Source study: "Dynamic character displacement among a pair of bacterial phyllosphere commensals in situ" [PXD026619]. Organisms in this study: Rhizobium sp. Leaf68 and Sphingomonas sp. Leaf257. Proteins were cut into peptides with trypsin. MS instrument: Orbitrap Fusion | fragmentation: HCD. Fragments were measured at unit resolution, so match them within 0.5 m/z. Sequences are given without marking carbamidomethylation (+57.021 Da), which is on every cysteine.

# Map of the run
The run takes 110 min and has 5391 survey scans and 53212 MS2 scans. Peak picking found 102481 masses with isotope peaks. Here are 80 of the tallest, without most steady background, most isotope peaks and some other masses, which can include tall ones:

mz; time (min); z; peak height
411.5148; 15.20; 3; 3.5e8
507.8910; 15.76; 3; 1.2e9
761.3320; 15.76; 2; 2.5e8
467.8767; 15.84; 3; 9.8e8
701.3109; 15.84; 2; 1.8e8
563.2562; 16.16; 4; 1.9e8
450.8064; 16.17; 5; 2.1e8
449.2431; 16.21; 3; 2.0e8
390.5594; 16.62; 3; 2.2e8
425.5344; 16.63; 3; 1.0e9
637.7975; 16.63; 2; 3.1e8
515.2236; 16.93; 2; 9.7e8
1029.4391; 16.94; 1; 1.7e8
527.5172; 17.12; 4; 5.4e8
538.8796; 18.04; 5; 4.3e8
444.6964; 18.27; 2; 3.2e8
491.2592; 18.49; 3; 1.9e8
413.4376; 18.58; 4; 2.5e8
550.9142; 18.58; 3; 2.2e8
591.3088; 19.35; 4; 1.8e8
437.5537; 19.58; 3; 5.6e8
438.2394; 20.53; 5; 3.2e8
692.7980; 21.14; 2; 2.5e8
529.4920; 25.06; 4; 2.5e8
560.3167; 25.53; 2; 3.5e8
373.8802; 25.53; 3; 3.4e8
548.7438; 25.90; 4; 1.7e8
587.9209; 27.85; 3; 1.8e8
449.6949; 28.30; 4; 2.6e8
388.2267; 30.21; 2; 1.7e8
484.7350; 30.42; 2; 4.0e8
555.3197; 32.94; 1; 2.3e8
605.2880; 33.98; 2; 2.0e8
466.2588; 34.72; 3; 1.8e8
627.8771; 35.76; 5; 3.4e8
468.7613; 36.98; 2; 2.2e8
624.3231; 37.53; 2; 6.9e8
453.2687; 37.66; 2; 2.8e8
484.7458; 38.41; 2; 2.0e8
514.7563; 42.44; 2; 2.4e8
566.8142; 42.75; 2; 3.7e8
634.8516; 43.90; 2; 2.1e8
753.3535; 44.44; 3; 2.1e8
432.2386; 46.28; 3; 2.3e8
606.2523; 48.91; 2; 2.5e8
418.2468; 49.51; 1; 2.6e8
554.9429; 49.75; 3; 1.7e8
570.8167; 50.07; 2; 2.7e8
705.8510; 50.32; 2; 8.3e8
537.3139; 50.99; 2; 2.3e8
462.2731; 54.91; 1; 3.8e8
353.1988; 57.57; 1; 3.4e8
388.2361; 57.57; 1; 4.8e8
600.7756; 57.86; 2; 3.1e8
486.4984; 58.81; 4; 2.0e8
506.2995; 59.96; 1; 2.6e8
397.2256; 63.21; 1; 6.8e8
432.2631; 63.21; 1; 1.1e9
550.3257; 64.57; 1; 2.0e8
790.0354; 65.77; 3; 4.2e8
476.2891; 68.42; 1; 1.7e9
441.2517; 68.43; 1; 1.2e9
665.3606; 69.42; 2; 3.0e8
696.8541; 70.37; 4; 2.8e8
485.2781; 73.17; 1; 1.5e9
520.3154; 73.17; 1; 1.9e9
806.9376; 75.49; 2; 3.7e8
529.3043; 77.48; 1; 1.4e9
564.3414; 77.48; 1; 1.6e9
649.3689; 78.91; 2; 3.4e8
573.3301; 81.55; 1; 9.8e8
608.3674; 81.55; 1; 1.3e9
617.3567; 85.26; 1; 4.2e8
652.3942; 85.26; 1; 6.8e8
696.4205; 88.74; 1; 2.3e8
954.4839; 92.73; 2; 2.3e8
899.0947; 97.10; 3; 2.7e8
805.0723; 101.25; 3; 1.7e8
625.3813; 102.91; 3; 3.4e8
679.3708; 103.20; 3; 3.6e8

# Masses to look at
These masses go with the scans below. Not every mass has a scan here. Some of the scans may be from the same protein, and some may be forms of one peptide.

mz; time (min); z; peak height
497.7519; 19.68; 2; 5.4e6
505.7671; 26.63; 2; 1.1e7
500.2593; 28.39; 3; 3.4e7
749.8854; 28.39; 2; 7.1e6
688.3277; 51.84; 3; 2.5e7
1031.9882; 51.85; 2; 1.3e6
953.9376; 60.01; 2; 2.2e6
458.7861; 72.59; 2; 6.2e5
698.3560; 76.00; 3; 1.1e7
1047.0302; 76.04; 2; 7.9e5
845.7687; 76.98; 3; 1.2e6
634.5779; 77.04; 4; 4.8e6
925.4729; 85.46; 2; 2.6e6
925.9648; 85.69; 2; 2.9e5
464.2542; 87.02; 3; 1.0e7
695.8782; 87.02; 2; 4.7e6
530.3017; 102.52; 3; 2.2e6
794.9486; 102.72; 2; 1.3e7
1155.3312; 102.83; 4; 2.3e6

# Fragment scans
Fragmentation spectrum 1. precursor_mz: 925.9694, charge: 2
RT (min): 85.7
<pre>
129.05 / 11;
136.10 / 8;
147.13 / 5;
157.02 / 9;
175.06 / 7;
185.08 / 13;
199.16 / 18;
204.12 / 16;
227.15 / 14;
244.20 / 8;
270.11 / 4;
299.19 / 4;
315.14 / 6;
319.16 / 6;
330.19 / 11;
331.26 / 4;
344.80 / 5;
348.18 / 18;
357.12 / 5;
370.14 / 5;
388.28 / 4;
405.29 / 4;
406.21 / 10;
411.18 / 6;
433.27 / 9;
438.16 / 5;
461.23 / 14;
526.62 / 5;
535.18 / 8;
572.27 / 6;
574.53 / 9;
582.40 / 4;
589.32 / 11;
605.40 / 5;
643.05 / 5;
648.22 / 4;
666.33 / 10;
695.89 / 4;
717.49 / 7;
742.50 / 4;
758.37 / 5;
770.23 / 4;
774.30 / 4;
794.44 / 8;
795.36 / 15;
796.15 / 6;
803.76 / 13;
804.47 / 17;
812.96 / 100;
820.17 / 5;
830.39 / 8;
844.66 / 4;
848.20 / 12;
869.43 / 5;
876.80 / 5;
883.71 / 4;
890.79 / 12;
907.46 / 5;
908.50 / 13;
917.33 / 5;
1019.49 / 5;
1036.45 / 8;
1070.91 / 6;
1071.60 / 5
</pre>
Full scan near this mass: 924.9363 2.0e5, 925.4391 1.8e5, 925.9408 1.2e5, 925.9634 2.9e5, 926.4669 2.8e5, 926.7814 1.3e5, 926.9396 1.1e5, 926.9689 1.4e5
Peptide: LLPSYLQQLEMESN(deam)GK (probable, 90%)
Peaks accounted for: 147.13 [y1+]; 204.12 [y2+]; 319.16 [y3+]; 406.21 [y4+]; 535.18 [y5+]; 666.33 [y6+]; 795.36 [y7+]; 908.50 [y8+]; 1036.45 [y9+]; 812.96 [y14++]; 869.43 [y15++]; 227.15 [b2+]; 411.18 [b4+]; 129.05 [y1-H2O+]; 388.28 [y4-H2O+]; 648.22 [y6-H2O+]; 1019.49 [y9-NH3+]; 199.16 [a2+]; 136.10 [immonium Y]

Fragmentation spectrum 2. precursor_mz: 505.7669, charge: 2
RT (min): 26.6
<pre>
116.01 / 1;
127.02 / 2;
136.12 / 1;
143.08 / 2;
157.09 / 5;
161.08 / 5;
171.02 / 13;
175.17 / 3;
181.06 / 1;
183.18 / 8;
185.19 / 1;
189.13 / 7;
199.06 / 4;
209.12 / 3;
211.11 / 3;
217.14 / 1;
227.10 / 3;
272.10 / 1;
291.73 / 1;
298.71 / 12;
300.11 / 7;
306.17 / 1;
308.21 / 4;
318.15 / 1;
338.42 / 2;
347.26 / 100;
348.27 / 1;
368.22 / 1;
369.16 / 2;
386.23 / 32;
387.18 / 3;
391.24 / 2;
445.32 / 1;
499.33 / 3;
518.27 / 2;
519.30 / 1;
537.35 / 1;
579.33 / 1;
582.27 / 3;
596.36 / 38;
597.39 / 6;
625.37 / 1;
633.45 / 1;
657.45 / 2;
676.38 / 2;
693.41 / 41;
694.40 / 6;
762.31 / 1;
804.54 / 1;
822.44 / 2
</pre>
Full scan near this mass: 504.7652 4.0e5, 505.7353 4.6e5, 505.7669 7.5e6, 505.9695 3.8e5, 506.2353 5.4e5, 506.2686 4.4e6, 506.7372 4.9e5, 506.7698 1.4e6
Peptide: TSEPPIPNR (confident, 99%)
Peaks accounted for: 175.17 [y1+]; 386.23 [y3+]; 499.33 [y4+]; 596.36 [y5+]; 298.71 [y5++]; 693.41 [y6+]; 347.26 [y6++]; 189.13 [b2+]; 625.37 [b6+]; 157.09 [y1-H2O+]; 369.16 [y3-NH3+]; 676.38 [y6-NH3+]; 171.02 [b2-H2O+]; 300.11 [b3-H2O+]; 161.08 [a2+]

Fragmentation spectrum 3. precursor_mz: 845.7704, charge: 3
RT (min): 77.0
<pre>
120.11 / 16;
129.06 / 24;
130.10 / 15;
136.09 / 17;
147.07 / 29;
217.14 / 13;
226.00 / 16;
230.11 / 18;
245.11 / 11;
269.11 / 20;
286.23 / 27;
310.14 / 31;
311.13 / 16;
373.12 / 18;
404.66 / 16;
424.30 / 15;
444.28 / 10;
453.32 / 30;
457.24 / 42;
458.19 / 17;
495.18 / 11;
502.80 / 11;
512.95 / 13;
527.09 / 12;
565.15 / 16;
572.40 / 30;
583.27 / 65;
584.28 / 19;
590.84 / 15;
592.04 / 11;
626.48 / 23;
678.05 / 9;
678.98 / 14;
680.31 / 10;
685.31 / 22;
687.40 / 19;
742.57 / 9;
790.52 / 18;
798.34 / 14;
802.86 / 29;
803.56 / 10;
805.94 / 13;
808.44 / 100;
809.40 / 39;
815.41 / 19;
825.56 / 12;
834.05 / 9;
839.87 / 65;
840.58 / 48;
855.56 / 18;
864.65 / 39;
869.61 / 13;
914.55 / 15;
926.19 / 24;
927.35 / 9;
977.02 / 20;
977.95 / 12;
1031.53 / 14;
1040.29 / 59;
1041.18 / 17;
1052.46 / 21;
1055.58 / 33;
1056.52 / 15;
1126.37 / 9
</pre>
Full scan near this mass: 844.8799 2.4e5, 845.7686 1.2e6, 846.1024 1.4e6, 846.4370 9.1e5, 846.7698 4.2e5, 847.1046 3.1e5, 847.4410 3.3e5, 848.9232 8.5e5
Peptide: ERPAEPQPFQATKEQLLDFYK (confident, 99%)
Peaks accounted for: 147.07 [y1+]; 310.14 [y2+]; 457.24 [y3+]; 572.40 [y4+]; 685.31 [y5+]; 798.34 [y6+]; 1055.58 [y8+]; 742.57 [y12++]; 864.65 [y14++]; 977.02 [y16++]; 286.23 [b2+]; 583.27 [b5+]; 680.31 [b6+]; 808.44 [b7+]; 404.66 [b7++]; 453.32 [b8++]; 1052.46 [b9+]; 590.84 [b10++]; 626.48 [b11++]; 869.61 [b15++]; 926.19 [b16++]; 1040.29 [b18++]; 129.06 [y1-H2O+]; 855.56 [y14-H2O++]; 269.11 [b2-NH3+]; 839.87 [precursor-H2O+++]; 120.11 [immonium F]; 136.09 [immonium Y]; 458.19 [y3+ iso1]; 584.28 [b5+ iso1]; 809.40 [b7+ iso1]; 1056.52 [y8+ iso1]

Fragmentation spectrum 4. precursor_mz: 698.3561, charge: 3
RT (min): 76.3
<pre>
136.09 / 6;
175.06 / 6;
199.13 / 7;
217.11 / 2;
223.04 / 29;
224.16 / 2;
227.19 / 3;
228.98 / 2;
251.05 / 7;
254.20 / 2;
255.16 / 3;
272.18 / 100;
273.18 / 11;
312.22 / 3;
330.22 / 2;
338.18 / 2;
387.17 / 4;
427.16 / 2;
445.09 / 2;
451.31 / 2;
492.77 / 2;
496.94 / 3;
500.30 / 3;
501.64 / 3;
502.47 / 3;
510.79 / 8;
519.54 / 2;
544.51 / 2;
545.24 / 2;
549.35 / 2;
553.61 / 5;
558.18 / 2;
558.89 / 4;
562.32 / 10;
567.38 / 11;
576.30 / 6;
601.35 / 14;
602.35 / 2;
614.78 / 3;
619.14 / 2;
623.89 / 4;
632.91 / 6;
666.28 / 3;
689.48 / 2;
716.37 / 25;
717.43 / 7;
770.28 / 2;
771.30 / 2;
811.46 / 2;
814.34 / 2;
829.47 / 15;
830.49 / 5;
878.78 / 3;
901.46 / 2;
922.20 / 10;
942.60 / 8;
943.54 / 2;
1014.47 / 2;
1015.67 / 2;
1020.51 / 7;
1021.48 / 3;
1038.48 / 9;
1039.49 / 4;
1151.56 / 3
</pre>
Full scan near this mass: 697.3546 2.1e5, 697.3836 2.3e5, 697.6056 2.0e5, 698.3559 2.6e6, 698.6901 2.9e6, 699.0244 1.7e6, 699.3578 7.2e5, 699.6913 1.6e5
Peptide: SYSGDRPSSTILLDTLDPR (confident, 99%)
Peaks accounted for: 175.06 [y1+]; 272.18 [y2+]; 387.17 [y3+]; 500.30 [y4+]; 601.35 [y5+]; 716.37 [y6+]; 829.47 [y7+]; 942.60 [y8+]; 922.20 [y17++]; 251.05 [b2+]; 338.18 [b3+]; 666.28 [b6+]; 1038.48 [b10+]; 1151.56 [b11+]; 576.30 [b11++]; 632.91 [b12++]; 255.16 [y2-NH3+]; 811.46 [y7-H2O+]; 1020.51 [b10-H2O+]; 510.79 [b10-H2O++]; 623.89 [b12-H2O++]; 223.04 [a2+]; 567.38 [b11-H2O++ or y15+++]; 136.09 [immonium Y]; 602.35 [y5+ iso1]; 717.43 [y6+ iso1]; 830.49 [y7+ iso1]; 943.54 [y8+ iso1]; 1039.49 [b10+ iso1]

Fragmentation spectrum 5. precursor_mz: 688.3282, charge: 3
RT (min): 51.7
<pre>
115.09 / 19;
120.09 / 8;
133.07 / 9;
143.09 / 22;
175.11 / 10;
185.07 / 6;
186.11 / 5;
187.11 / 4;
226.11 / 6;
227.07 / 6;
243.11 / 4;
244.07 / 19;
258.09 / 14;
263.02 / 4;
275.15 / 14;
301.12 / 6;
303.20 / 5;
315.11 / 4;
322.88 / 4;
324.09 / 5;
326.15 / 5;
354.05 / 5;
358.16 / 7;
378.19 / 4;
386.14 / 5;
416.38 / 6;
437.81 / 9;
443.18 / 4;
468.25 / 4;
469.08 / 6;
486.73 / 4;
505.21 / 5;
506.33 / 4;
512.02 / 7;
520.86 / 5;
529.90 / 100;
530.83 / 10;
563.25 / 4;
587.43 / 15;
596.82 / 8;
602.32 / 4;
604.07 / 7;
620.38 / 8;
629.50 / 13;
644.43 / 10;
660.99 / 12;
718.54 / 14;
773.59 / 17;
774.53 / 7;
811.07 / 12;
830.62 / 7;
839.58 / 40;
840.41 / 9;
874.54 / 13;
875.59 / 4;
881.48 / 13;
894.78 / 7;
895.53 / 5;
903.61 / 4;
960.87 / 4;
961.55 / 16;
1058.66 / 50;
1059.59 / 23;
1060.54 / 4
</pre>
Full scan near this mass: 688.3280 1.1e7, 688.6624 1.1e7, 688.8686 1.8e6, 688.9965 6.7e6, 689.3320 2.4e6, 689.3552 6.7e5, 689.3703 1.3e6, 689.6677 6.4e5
Peptide: AADQGGQDFDPSTEDLIKR (confident, 99%)
Peaks accounted for: 175.11 [y1+]; 303.20 [y2+]; 416.38 [y3+]; 644.43 [y5+]; 874.54 [y7+]; 437.81 [y7++]; 961.55 [y8+]; 1058.66 [y9+]; 529.90 [y9++]; 587.43 [y10++]; 660.99 [y11++]; 718.54 [y12++]; 811.07 [y14++]; 839.58 [y15++]; 903.61 [y16++]; 143.09 [b2+]; 258.09 [b3+]; 386.14 [b4+]; 443.18 [b5+]; 115.09 [a2+]; 358.16 [a4+]; 773.59 [y6+ or y13-H2O++]; 120.09 [immonium F]; 875.59 [y7+ iso1]; 1059.59 [y9+ iso1]

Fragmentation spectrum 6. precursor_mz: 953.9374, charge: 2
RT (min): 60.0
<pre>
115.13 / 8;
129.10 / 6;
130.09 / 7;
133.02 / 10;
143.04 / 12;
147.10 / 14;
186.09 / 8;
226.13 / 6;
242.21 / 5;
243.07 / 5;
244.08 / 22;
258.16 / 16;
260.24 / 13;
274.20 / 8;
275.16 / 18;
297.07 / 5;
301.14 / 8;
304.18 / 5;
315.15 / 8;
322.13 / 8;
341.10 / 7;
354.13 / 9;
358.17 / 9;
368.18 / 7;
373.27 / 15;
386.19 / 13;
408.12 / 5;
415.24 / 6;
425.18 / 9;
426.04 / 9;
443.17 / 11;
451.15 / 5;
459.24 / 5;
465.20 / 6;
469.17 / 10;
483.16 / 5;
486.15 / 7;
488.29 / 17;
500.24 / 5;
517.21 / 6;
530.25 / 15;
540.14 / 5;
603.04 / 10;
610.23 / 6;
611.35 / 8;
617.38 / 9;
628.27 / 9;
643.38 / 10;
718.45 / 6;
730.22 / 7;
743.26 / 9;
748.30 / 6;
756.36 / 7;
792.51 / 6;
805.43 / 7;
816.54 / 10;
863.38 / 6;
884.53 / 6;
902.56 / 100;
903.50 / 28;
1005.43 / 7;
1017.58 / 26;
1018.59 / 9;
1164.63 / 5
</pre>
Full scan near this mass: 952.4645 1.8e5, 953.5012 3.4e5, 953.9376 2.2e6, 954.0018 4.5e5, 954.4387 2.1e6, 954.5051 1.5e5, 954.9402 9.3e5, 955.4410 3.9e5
Relative to scan 5, the neutral mass is about 156.10 Da lighter. Shared peaks include that scan's b2+, b3+, b4+ and b5+. Moved by the same mass: scan 5's y2+ to 147.10 (y1+ here), y3+ to 260.24 (y2+ here), y5+ to 488.29 (y4+ here), y7+ to 718.45 (y6+ here), y8+ to 805.43 (y7+ here).
Peptide: AADQGGQDFDPSTEDLIK (confident, 99%)
Peaks accounted for: 147.10 [y1+]; 260.24 [y2+]; 373.27 [y3+]; 488.29 [y4+]; 617.38 [y5+]; 718.45 [y6+]; 805.43 [y7+]; 902.56 [y8+]; 1017.58 [y9+]; 1164.63 [y10+]; 143.04 [b2+]; 258.16 [b3+]; 386.19 [b4+]; 443.17 [b5+]; 500.24 [b6+]; 628.27 [b7+]; 743.26 [b8+]; 1005.43 [b10+]; 129.10 [y1-H2O+]; 130.09 [y1-NH3+]; 242.21 [y2-H2O+]; 884.53 [y8-H2O+]; 816.54 [y15-H2O++]; 368.18 [b4-H2O+]; 425.18 [b5-H2O+]; 426.04 [b5-NH3+]; 483.16 [b6-NH3+]; 610.23 [b7-H2O+]; 611.35 [b7-NH3+]; 115.13 [a2+]; 358.17 [a4+]; 415.24 [a5+]; 903.50 [y8+ iso1]; 1018.59 [y9+ iso1]

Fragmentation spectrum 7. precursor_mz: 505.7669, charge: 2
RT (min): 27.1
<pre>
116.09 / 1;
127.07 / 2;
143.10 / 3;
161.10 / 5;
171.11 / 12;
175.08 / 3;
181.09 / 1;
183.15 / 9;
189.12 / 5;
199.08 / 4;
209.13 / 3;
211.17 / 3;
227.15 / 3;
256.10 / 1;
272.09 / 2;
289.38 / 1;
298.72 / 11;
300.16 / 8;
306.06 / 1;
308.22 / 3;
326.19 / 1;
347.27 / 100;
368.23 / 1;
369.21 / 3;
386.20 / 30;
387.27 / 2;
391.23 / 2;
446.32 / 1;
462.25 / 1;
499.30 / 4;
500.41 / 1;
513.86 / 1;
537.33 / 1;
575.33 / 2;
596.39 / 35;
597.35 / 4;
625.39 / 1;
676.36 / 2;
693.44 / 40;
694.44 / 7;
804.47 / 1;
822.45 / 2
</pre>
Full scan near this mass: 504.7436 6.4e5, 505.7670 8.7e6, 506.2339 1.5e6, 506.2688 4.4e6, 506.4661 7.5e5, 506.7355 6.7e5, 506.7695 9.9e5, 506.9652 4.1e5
Same precursor as scan 2 and at about the same time. Shared peaks include scan 2's b2+, y1+, y3+, y4+, y5+, y5++, y6+ and y6++.
Peptide: TSEPPIPNR (confident, 99%)
Peaks accounted for: 175.08 [y1+]; 386.20 [y3+]; 499.30 [y4+]; 596.39 [y5+]; 298.72 [y5++]; 693.44 [y6+]; 347.27 [y6++]; 822.45 [y7+]; 189.12 [b2+]; 369.21 [y3-NH3+]; 676.36 [y6-NH3+]; 171.11 [b2-H2O+]; 300.16 [b3-H2O+]; 161.10 [a2+]; 500.41 [y4+ iso1]

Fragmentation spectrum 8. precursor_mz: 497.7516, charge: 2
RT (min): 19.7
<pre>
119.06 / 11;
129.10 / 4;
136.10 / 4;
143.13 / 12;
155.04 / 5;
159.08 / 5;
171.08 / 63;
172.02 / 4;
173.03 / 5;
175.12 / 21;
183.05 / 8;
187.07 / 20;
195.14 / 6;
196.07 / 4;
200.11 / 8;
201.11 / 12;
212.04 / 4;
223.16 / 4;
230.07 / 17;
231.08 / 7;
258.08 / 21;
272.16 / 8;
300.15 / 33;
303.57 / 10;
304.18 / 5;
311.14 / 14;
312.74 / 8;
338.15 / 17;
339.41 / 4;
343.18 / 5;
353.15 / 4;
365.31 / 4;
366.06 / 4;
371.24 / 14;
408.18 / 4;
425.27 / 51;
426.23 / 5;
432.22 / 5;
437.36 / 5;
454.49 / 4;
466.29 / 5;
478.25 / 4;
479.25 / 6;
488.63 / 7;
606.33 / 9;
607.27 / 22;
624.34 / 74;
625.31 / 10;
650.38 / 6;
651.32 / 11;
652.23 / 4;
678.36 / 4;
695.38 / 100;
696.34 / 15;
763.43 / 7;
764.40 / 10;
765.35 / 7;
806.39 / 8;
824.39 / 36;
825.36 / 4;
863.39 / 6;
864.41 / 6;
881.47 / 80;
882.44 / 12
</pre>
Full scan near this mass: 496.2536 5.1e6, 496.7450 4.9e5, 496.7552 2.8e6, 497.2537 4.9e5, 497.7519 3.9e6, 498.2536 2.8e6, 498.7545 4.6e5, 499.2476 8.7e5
Peptide: (ac)-EKAASYGAR (likely, 65%)
Peaks accounted for: 175.12 [y1+]; 466.29 [y4+]; 624.34 [y6+]; 312.74 [y6++]; 695.38 [y7+]; 300.15 [b2+]; 371.24 [b3+]; 606.33 [y6-H2O+]; 607.27 [y6-NH3+]; 678.36 [y7-NH3+]; 806.39 [y8-NH3+]; 353.15 [b3-H2O+]; 425.27 [b4-NH3+]; 272.16 [a2+]; 343.18 [a3+]; 136.10 [immonium Y]; 426.23 [b4-NH3+ iso1]; 625.31 [y6+ iso1]; 696.34 [y7+ iso1]

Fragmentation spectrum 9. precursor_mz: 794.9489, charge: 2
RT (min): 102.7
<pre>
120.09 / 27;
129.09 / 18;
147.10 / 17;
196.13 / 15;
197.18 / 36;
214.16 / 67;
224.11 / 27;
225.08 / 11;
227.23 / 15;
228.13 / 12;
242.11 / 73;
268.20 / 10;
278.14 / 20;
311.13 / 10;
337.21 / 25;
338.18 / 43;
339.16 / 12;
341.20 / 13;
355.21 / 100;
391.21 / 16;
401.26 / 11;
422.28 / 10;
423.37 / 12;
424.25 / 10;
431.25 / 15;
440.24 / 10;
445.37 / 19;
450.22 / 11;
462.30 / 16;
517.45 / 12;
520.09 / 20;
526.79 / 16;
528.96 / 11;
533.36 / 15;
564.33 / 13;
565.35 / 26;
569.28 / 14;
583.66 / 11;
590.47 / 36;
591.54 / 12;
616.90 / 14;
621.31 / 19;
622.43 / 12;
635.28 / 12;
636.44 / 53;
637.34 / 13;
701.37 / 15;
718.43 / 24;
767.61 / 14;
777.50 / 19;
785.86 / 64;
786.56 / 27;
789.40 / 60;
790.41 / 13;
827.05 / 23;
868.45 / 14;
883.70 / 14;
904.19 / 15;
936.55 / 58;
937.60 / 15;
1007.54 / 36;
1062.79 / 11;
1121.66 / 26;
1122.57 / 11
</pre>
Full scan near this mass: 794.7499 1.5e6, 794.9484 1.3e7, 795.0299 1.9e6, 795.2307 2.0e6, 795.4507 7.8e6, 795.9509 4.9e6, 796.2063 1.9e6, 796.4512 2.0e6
Peptide: QLLLNAFAQGAALMK (confident, 99%)
Peaks accounted for: 147.10 [y1+]; 278.14 [y2+]; 391.21 [y3+]; 462.30 [y4+]; 533.36 [y5+]; 590.47 [y6+]; 718.43 [y7+]; 789.40 [y8+]; 936.55 [y9+]; 1007.54 [y10+]; 1121.66 [y11+]; 242.11 [b2+]; 355.21 [b3+]; 129.09 [y1-H2O+]; 701.37 [y7-NH3+]; 224.11 [b2-H2O+]; 337.21 [b3-H2O+]; 338.18 [b3-NH3+]; 450.22 [b4-H2O+]; 564.33 [b5-H2O+]; 565.35 [b5-NH3+]; 636.44 [b6-NH3+]; 214.16 [a2+]; 440.24 [a4+]; 785.86 [precursor-H2O++]; 120.09 [immonium F]; 591.54 [y6+ iso1]; 637.34 [b6-NH3+ iso1]; 790.41 [y8+ iso1]; 937.60 [y9+ iso1]; 1122.57 [y11+ iso1]

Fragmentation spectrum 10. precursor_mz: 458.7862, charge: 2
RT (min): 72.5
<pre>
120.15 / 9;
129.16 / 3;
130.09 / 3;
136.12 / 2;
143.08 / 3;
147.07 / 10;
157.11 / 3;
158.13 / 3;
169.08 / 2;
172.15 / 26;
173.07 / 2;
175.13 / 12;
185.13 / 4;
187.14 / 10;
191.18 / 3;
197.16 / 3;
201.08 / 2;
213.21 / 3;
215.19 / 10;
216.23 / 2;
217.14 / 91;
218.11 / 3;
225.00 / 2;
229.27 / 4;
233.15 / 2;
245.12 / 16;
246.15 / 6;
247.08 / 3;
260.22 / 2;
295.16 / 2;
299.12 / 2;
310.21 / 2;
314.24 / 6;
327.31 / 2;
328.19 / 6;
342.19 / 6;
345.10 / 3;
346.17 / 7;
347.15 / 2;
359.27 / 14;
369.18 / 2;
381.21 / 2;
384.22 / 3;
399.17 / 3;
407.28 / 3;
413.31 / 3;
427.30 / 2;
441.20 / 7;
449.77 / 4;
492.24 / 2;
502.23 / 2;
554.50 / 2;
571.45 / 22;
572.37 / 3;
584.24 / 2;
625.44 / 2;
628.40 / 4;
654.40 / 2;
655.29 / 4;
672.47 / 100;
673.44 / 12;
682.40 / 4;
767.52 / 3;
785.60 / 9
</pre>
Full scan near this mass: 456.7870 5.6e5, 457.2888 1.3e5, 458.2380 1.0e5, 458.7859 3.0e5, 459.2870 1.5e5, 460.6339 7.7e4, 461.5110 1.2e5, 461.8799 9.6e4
Peptide: MITLVLAR (confident, 99%)
Peaks accounted for: 175.13 [y1+]; 246.15 [y2+]; 359.27 [y3+]; 571.45 [y5+]; 672.47 [y6+]; 785.60 [y7+]; 245.12 [b2+]; 346.17 [b3+]; 157.11 [y1-H2O+]; 158.13 [y1-NH3+]; 342.19 [y3-NH3+]; 767.52 [y7-H2O+]; 328.19 [b3-H2O+]; 217.14 [a2+]; 572.37 [y5+ iso1]; 673.44 [y6+ iso1]

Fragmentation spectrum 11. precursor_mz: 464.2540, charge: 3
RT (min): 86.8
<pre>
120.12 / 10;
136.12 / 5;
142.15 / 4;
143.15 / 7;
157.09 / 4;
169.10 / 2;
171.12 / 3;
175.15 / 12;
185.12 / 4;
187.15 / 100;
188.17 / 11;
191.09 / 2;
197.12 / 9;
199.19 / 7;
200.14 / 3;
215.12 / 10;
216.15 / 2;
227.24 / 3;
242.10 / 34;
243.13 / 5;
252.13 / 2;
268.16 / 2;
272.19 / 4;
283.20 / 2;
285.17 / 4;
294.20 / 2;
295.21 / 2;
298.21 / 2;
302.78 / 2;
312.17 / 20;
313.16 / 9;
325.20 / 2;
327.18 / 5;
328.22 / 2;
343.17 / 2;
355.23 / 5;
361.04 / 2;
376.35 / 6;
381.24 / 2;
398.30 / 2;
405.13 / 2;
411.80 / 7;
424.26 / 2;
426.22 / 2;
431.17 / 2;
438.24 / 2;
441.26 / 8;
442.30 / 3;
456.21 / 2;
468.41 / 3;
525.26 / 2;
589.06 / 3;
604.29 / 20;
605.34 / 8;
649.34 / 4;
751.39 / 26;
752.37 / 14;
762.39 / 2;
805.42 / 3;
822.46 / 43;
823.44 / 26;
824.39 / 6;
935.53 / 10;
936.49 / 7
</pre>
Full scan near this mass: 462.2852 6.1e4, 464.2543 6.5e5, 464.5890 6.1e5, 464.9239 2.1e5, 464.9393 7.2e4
Peptide: TLGALIAFYEHR (confident, 99%)
Peaks accounted for: 175.15 [y1+]; 312.17 [y2+]; 441.26 [y3+]; 604.29 [y4+]; 751.39 [y5+]; 822.46 [y6+]; 411.80 [y6++]; 935.53 [y7+]; 468.41 [y7++]; 589.06 [y10++]; 215.12 [b2+]; 272.19 [b3+]; 343.17 [b4+]; 285.17 [b6++]; 295.21 [y2-NH3+]; 805.42 [y6-NH3+]; 197.12 [b2-H2O+]; 325.20 [b4-H2O+]; 187.15 [a2+]; 120.12 [immonium F]; 136.12 [immonium Y]; 442.30 [y3+ iso1]; 605.34 [y4+ iso1]; 752.37 [y5+ iso1]; 823.44 [y6+ iso1]; 936.49 [y7+ iso1]

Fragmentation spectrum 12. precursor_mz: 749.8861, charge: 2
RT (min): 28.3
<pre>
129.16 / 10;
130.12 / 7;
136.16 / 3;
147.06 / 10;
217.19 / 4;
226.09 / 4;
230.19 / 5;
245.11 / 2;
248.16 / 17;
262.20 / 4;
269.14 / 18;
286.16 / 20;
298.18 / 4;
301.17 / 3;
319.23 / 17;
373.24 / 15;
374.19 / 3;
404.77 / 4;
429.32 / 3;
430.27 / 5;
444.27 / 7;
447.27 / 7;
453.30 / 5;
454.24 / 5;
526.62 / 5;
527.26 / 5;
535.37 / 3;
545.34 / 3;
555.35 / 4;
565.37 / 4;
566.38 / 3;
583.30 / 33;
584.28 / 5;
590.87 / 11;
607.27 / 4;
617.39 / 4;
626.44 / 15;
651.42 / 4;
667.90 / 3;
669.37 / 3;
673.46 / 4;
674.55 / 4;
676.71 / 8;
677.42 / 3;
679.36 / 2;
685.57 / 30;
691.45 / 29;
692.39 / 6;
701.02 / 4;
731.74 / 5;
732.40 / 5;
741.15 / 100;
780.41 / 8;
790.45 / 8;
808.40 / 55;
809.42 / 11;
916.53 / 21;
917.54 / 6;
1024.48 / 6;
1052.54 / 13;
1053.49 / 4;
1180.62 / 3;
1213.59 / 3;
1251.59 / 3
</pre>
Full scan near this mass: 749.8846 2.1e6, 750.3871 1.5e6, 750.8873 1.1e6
Compared with scan 3, this peptide measures about 1036.53 Da lighter. Shared peaks include scan 3's b2+, b5+, b7+, b9+, b10++, b11++ and y1+.
Peptide: ERPAEPQPFQATK (confident, 99%)
Peaks accounted for: 147.06 [y1+]; 248.16 [y2+]; 319.23 [y3+]; 447.27 [y4+]; 691.45 [y6+]; 916.53 [y8+]; 1213.59 [y11+]; 685.57 [y12++]; 286.16 [b2+]; 454.24 [b4+]; 583.30 [b5+]; 808.40 [b7+]; 1052.54 [b9+]; 1180.62 [b10+]; 590.87 [b10++]; 1251.59 [b11+]; 626.44 [b11++]; 129.16 [y1-H2O+]; 230.19 [y2-H2O+]; 301.17 [y3-H2O+]; 429.32 [y4-H2O+]; 430.27 [y4-NH3+]; 673.46 [y6-H2O+]; 269.14 [b2-NH3+]; 565.37 [b5-H2O+]; 790.45 [b7-H2O+]; 555.35 [a5+]; 780.41 [a7+]; 741.15 [precursor-H2O++]; 584.28 [b5+ iso1]; 692.39 [y6+ iso1]; 809.42 [b7+ iso1]; 917.54 [y8+ iso1]; 1053.49 [b9+ iso1]

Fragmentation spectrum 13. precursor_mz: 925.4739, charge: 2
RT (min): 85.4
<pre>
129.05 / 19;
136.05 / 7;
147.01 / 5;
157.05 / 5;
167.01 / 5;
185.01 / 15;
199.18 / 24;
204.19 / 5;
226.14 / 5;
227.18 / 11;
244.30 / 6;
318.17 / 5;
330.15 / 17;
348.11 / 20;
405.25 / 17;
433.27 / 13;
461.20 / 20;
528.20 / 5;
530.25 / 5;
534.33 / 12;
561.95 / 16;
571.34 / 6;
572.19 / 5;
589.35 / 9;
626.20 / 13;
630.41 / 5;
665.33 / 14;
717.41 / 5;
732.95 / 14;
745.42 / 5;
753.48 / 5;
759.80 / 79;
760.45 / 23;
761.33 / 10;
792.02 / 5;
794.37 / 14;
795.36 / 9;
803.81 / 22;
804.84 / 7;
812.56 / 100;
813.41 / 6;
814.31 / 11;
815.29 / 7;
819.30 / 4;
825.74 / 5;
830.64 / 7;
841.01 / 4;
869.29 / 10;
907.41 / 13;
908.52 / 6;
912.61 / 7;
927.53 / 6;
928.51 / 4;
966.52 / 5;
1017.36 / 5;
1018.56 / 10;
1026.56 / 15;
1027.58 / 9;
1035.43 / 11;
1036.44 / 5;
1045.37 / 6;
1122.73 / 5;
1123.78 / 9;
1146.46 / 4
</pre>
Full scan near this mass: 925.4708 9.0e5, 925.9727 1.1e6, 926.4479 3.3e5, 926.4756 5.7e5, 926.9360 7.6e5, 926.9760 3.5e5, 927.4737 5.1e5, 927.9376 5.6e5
Compared with scan 1, the neutral mass is about 0.99 Da lighter. Recurring here: that scan's b2+, y1+, y2+, y14++ and y15++.
Peptide: LLPSYLQQLEMESNGK (confident, 99%)
Peaks accounted for: 147.01 [y1+]; 204.19 [y2+]; 318.17 [y3+]; 405.25 [y4+]; 534.33 [y5+]; 665.33 [y6+]; 794.37 [y7+]; 907.41 [y8+]; 1035.43 [y9+]; 812.56 [y14++]; 869.29 [y15++]; 227.18 [b2+]; 129.05 [y1-H2O+]; 1018.56 [y9-NH3+]; 1146.46 [y10-NH3+]; 199.18 [a2+]; 136.05 [immonium Y]; 795.36 [y7+ iso1]; 908.52 [y8+ iso1]; 1036.44 [y9+ iso1]

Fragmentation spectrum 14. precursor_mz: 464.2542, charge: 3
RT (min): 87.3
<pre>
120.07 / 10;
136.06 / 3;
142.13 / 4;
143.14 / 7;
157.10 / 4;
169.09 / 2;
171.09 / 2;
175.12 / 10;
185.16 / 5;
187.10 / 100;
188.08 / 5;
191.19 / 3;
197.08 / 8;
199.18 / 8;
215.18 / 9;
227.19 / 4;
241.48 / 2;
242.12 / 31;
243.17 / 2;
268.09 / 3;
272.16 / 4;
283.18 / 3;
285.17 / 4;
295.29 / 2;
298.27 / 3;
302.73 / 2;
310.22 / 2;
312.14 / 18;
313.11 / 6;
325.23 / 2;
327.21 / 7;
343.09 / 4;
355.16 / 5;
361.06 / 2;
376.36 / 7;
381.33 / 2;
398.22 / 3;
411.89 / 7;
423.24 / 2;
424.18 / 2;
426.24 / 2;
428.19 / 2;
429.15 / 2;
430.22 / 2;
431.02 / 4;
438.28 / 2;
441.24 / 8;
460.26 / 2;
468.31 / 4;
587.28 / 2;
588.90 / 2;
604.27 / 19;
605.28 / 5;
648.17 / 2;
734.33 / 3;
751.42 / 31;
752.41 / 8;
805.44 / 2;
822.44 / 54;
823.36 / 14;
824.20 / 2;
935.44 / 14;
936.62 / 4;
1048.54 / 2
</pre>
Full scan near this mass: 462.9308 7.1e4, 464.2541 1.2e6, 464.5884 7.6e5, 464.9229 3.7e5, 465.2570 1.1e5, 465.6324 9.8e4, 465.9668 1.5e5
Same precursor as scan 11 and at about the same time. The peaks in common include that scan's y2+, y3+, y4+, y5+, y6+, y6++, y7+ and y7++.
Peptide: TLGALIAFYEHR (confident, 99%)
Peaks accounted for: 175.12 [y1+]; 312.14 [y2+]; 441.24 [y3+]; 604.27 [y4+]; 302.73 [y4++]; 751.42 [y5+]; 822.44 [y6+]; 411.89 [y6++]; 935.44 [y7+]; 468.31 [y7++]; 1048.54 [y8+]; 215.18 [b2+]; 272.16 [b3+]; 343.09 [b4+]; 285.17 [b6++]; 423.24 [y3-H2O+]; 734.33 [y5-NH3+]; 197.08 [b2-H2O+]; 325.23 [b4-H2O+]; 438.28 [b5-H2O+]; 187.10 [a2+]; 120.07 [immonium F]; 136.06 [immonium Y]; 605.28 [y4+ iso1]; 752.41 [y5+ iso1]; 823.36 [y6+ iso1]; 936.62 [y7+ iso1]

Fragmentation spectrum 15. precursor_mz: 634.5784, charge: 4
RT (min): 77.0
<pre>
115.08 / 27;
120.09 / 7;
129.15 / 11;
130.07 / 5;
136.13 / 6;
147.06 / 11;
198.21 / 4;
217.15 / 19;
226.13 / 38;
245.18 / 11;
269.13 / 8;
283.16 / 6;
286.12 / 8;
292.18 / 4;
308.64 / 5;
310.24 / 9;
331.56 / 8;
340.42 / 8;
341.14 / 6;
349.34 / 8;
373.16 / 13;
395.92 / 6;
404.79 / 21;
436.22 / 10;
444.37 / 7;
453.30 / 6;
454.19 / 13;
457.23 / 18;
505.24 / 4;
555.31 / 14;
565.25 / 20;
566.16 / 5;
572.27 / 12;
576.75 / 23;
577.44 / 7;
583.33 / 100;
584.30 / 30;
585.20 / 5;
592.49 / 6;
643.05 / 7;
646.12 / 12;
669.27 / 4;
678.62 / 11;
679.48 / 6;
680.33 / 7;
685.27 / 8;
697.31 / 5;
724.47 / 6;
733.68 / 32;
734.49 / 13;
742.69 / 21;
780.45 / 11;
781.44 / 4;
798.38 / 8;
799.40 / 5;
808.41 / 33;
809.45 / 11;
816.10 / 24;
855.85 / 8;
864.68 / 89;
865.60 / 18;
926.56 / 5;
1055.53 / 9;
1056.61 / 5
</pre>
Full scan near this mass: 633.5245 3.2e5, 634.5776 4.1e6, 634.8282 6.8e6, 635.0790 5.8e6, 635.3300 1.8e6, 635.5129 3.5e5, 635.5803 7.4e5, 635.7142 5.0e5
Same neutral mass as scan 3, at another charge and at about the same time. The peaks in common include that scan's y1+, y2+, y3+, y4+, y5+, y6+, y8+ and y14++.
Peptide: ERPAEPQPFQATKEQLLDFYK (confident, 99%)
Peaks accounted for: 147.06 [y1+]; 310.24 [y2+]; 457.23 [y3+]; 572.27 [y4+]; 685.27 [y5+]; 798.38 [y6+]; 926.56 [y7+]; 1055.53 [y8+]; 592.49 [y9++]; 643.05 [y10++]; 678.62 [y11++]; 816.10 [y13++]; 864.68 [y14++]; 576.75 [y14+++]; 286.12 [b2+]; 454.19 [b4+]; 583.33 [b5+]; 680.33 [b6+]; 808.41 [b7+]; 404.79 [b7++]; 453.30 [b8++]; 129.15 [y1-H2O+]; 269.13 [b2-NH3+]; 436.22 [b4-H2O+]; 565.25 [b5-H2O+]; 555.31 [a5+ or y4-NH3+]; 742.69 [y12++ or b19+++]; 780.45 [y6-H2O+ or a7+]; 120.09 [immonium F]; 136.13 [immonium Y]; 584.30 [b5+ iso1]; 809.45 [b7+ iso1]; 1056.61 [y8+ iso1]

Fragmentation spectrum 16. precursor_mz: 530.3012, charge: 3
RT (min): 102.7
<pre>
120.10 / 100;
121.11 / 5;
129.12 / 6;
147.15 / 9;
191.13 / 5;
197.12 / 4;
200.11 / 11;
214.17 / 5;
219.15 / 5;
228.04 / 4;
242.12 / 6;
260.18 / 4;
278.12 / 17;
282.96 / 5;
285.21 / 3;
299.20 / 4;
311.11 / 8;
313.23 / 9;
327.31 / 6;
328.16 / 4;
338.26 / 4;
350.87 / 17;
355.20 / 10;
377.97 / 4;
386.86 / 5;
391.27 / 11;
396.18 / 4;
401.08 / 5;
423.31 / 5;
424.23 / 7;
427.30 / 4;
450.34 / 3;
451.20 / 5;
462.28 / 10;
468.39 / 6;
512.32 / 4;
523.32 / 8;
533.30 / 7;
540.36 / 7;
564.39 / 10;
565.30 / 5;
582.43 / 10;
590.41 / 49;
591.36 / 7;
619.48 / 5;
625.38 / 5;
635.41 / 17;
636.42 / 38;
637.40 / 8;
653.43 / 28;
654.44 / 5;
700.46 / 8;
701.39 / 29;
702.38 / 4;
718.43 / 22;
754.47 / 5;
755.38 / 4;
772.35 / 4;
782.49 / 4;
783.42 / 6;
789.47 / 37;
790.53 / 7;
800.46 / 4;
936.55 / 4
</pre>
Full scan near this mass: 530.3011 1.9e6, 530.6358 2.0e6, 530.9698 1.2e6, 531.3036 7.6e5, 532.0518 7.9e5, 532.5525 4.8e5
The same neutral mass as scan 9, in a different charge state and at about the same time. The peaks in common include scan 9's y2+, y3+, y4+, y5+, y6+, y7+, y8+ and y9+.
Peptide: QLLLNAFAQGAALMK (confident, 99%)
Peaks accounted for: 147.15 [y1+]; 278.12 [y2+]; 391.27 [y3+]; 462.28 [y4+]; 533.30 [y5+]; 590.41 [y6+]; 718.43 [y7+]; 789.47 [y8+]; 936.55 [y9+]; 242.12 [b2+]; 355.20 [b3+]; 468.39 [b4+]; 582.43 [b5+]; 653.43 [b6+]; 800.46 [b7+]; 129.12 [y1-H2O+]; 260.18 [y2-H2O+]; 701.39 [y7-NH3+]; 338.26 [b3-NH3+]; 450.34 [b4-H2O+]; 635.41 [b6-H2O+]; 636.42 [b6-NH3+]; 782.49 [b7-H2O+]; 214.17 [a2+]; 327.31 [a3+]; 564.39 [b5-H2O+ or b11++]; 120.10 [immonium F]; 591.36 [y6+ iso1]; 637.40 [b6-NH3+ iso1]; 654.44 [b6+ iso1]; 702.38 [y7-NH3+ iso1]; 790.53 [y8+ iso1]

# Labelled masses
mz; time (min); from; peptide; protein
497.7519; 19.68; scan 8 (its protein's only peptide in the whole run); (ac)-EKAASYGAR (uncertain); site-specific DNA-methyltransferase (adenine-specific) (A0A7Y7R070), if the peptide is right (rests on one peptide)
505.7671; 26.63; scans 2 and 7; TSEPPIPNR; pdhA
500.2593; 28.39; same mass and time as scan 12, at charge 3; ERPAEPQPFQATK; pdhA
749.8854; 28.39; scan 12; ERPAEPQPFQATK; pdhA
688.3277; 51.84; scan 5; AADQGGQDFDPSTEDLIKR; pgi
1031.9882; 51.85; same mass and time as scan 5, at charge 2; AADQGGQDFDPSTEDLIKR; pgi
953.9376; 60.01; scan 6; AADQGGQDFDPSTEDLIK; pgi
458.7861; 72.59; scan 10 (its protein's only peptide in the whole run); MITLVLAR; Dihydrofolate reductase (A0ABU5LQ89) (rests on one peptide)
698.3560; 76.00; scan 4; SYSGDRPSSTILLDTLDPR; pgi
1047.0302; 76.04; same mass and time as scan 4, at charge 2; SYSGDRPSSTILLDTLDPR; pgi
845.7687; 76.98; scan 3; ERPAEPQPFQATKEQLLDFYK; pdhA
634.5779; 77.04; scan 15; ERPAEPQPFQATKEQLLDFYK; pdhA
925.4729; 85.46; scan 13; LLPSYLQQLEMESNGK; pgi
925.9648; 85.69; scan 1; LLPSYLQQLEMESN(deam)GK; pgi
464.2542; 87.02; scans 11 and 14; TLGALIAFYEHR; pgi
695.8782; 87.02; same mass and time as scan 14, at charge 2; TLGALIAFYEHR; pgi
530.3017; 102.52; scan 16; QLLLNAFAQGAALMK; pgi
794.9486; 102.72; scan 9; QLLLNAFAQGAALMK; pgi
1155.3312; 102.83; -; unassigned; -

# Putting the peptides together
- Scans 1, 4, 5, 6, 9, 11, 13, 14 and 16: 6 peptides of Glucose-6-phosphate isomerase (pgi, A0ABU5LUE8, Sphingomonas sanguinis). These scans cover residues 318-333, 394-408, 418-448 and 475-493 of its 497 residues.
- Scans 2, 3, 7, 12 and 15: 3 peptides of Pyruvate dehydrogenase E1 component subunit alpha (pdhA, A0A147J320, Sphingomonas sanguinis). These scans cover residues 8-37 of its 347 residues.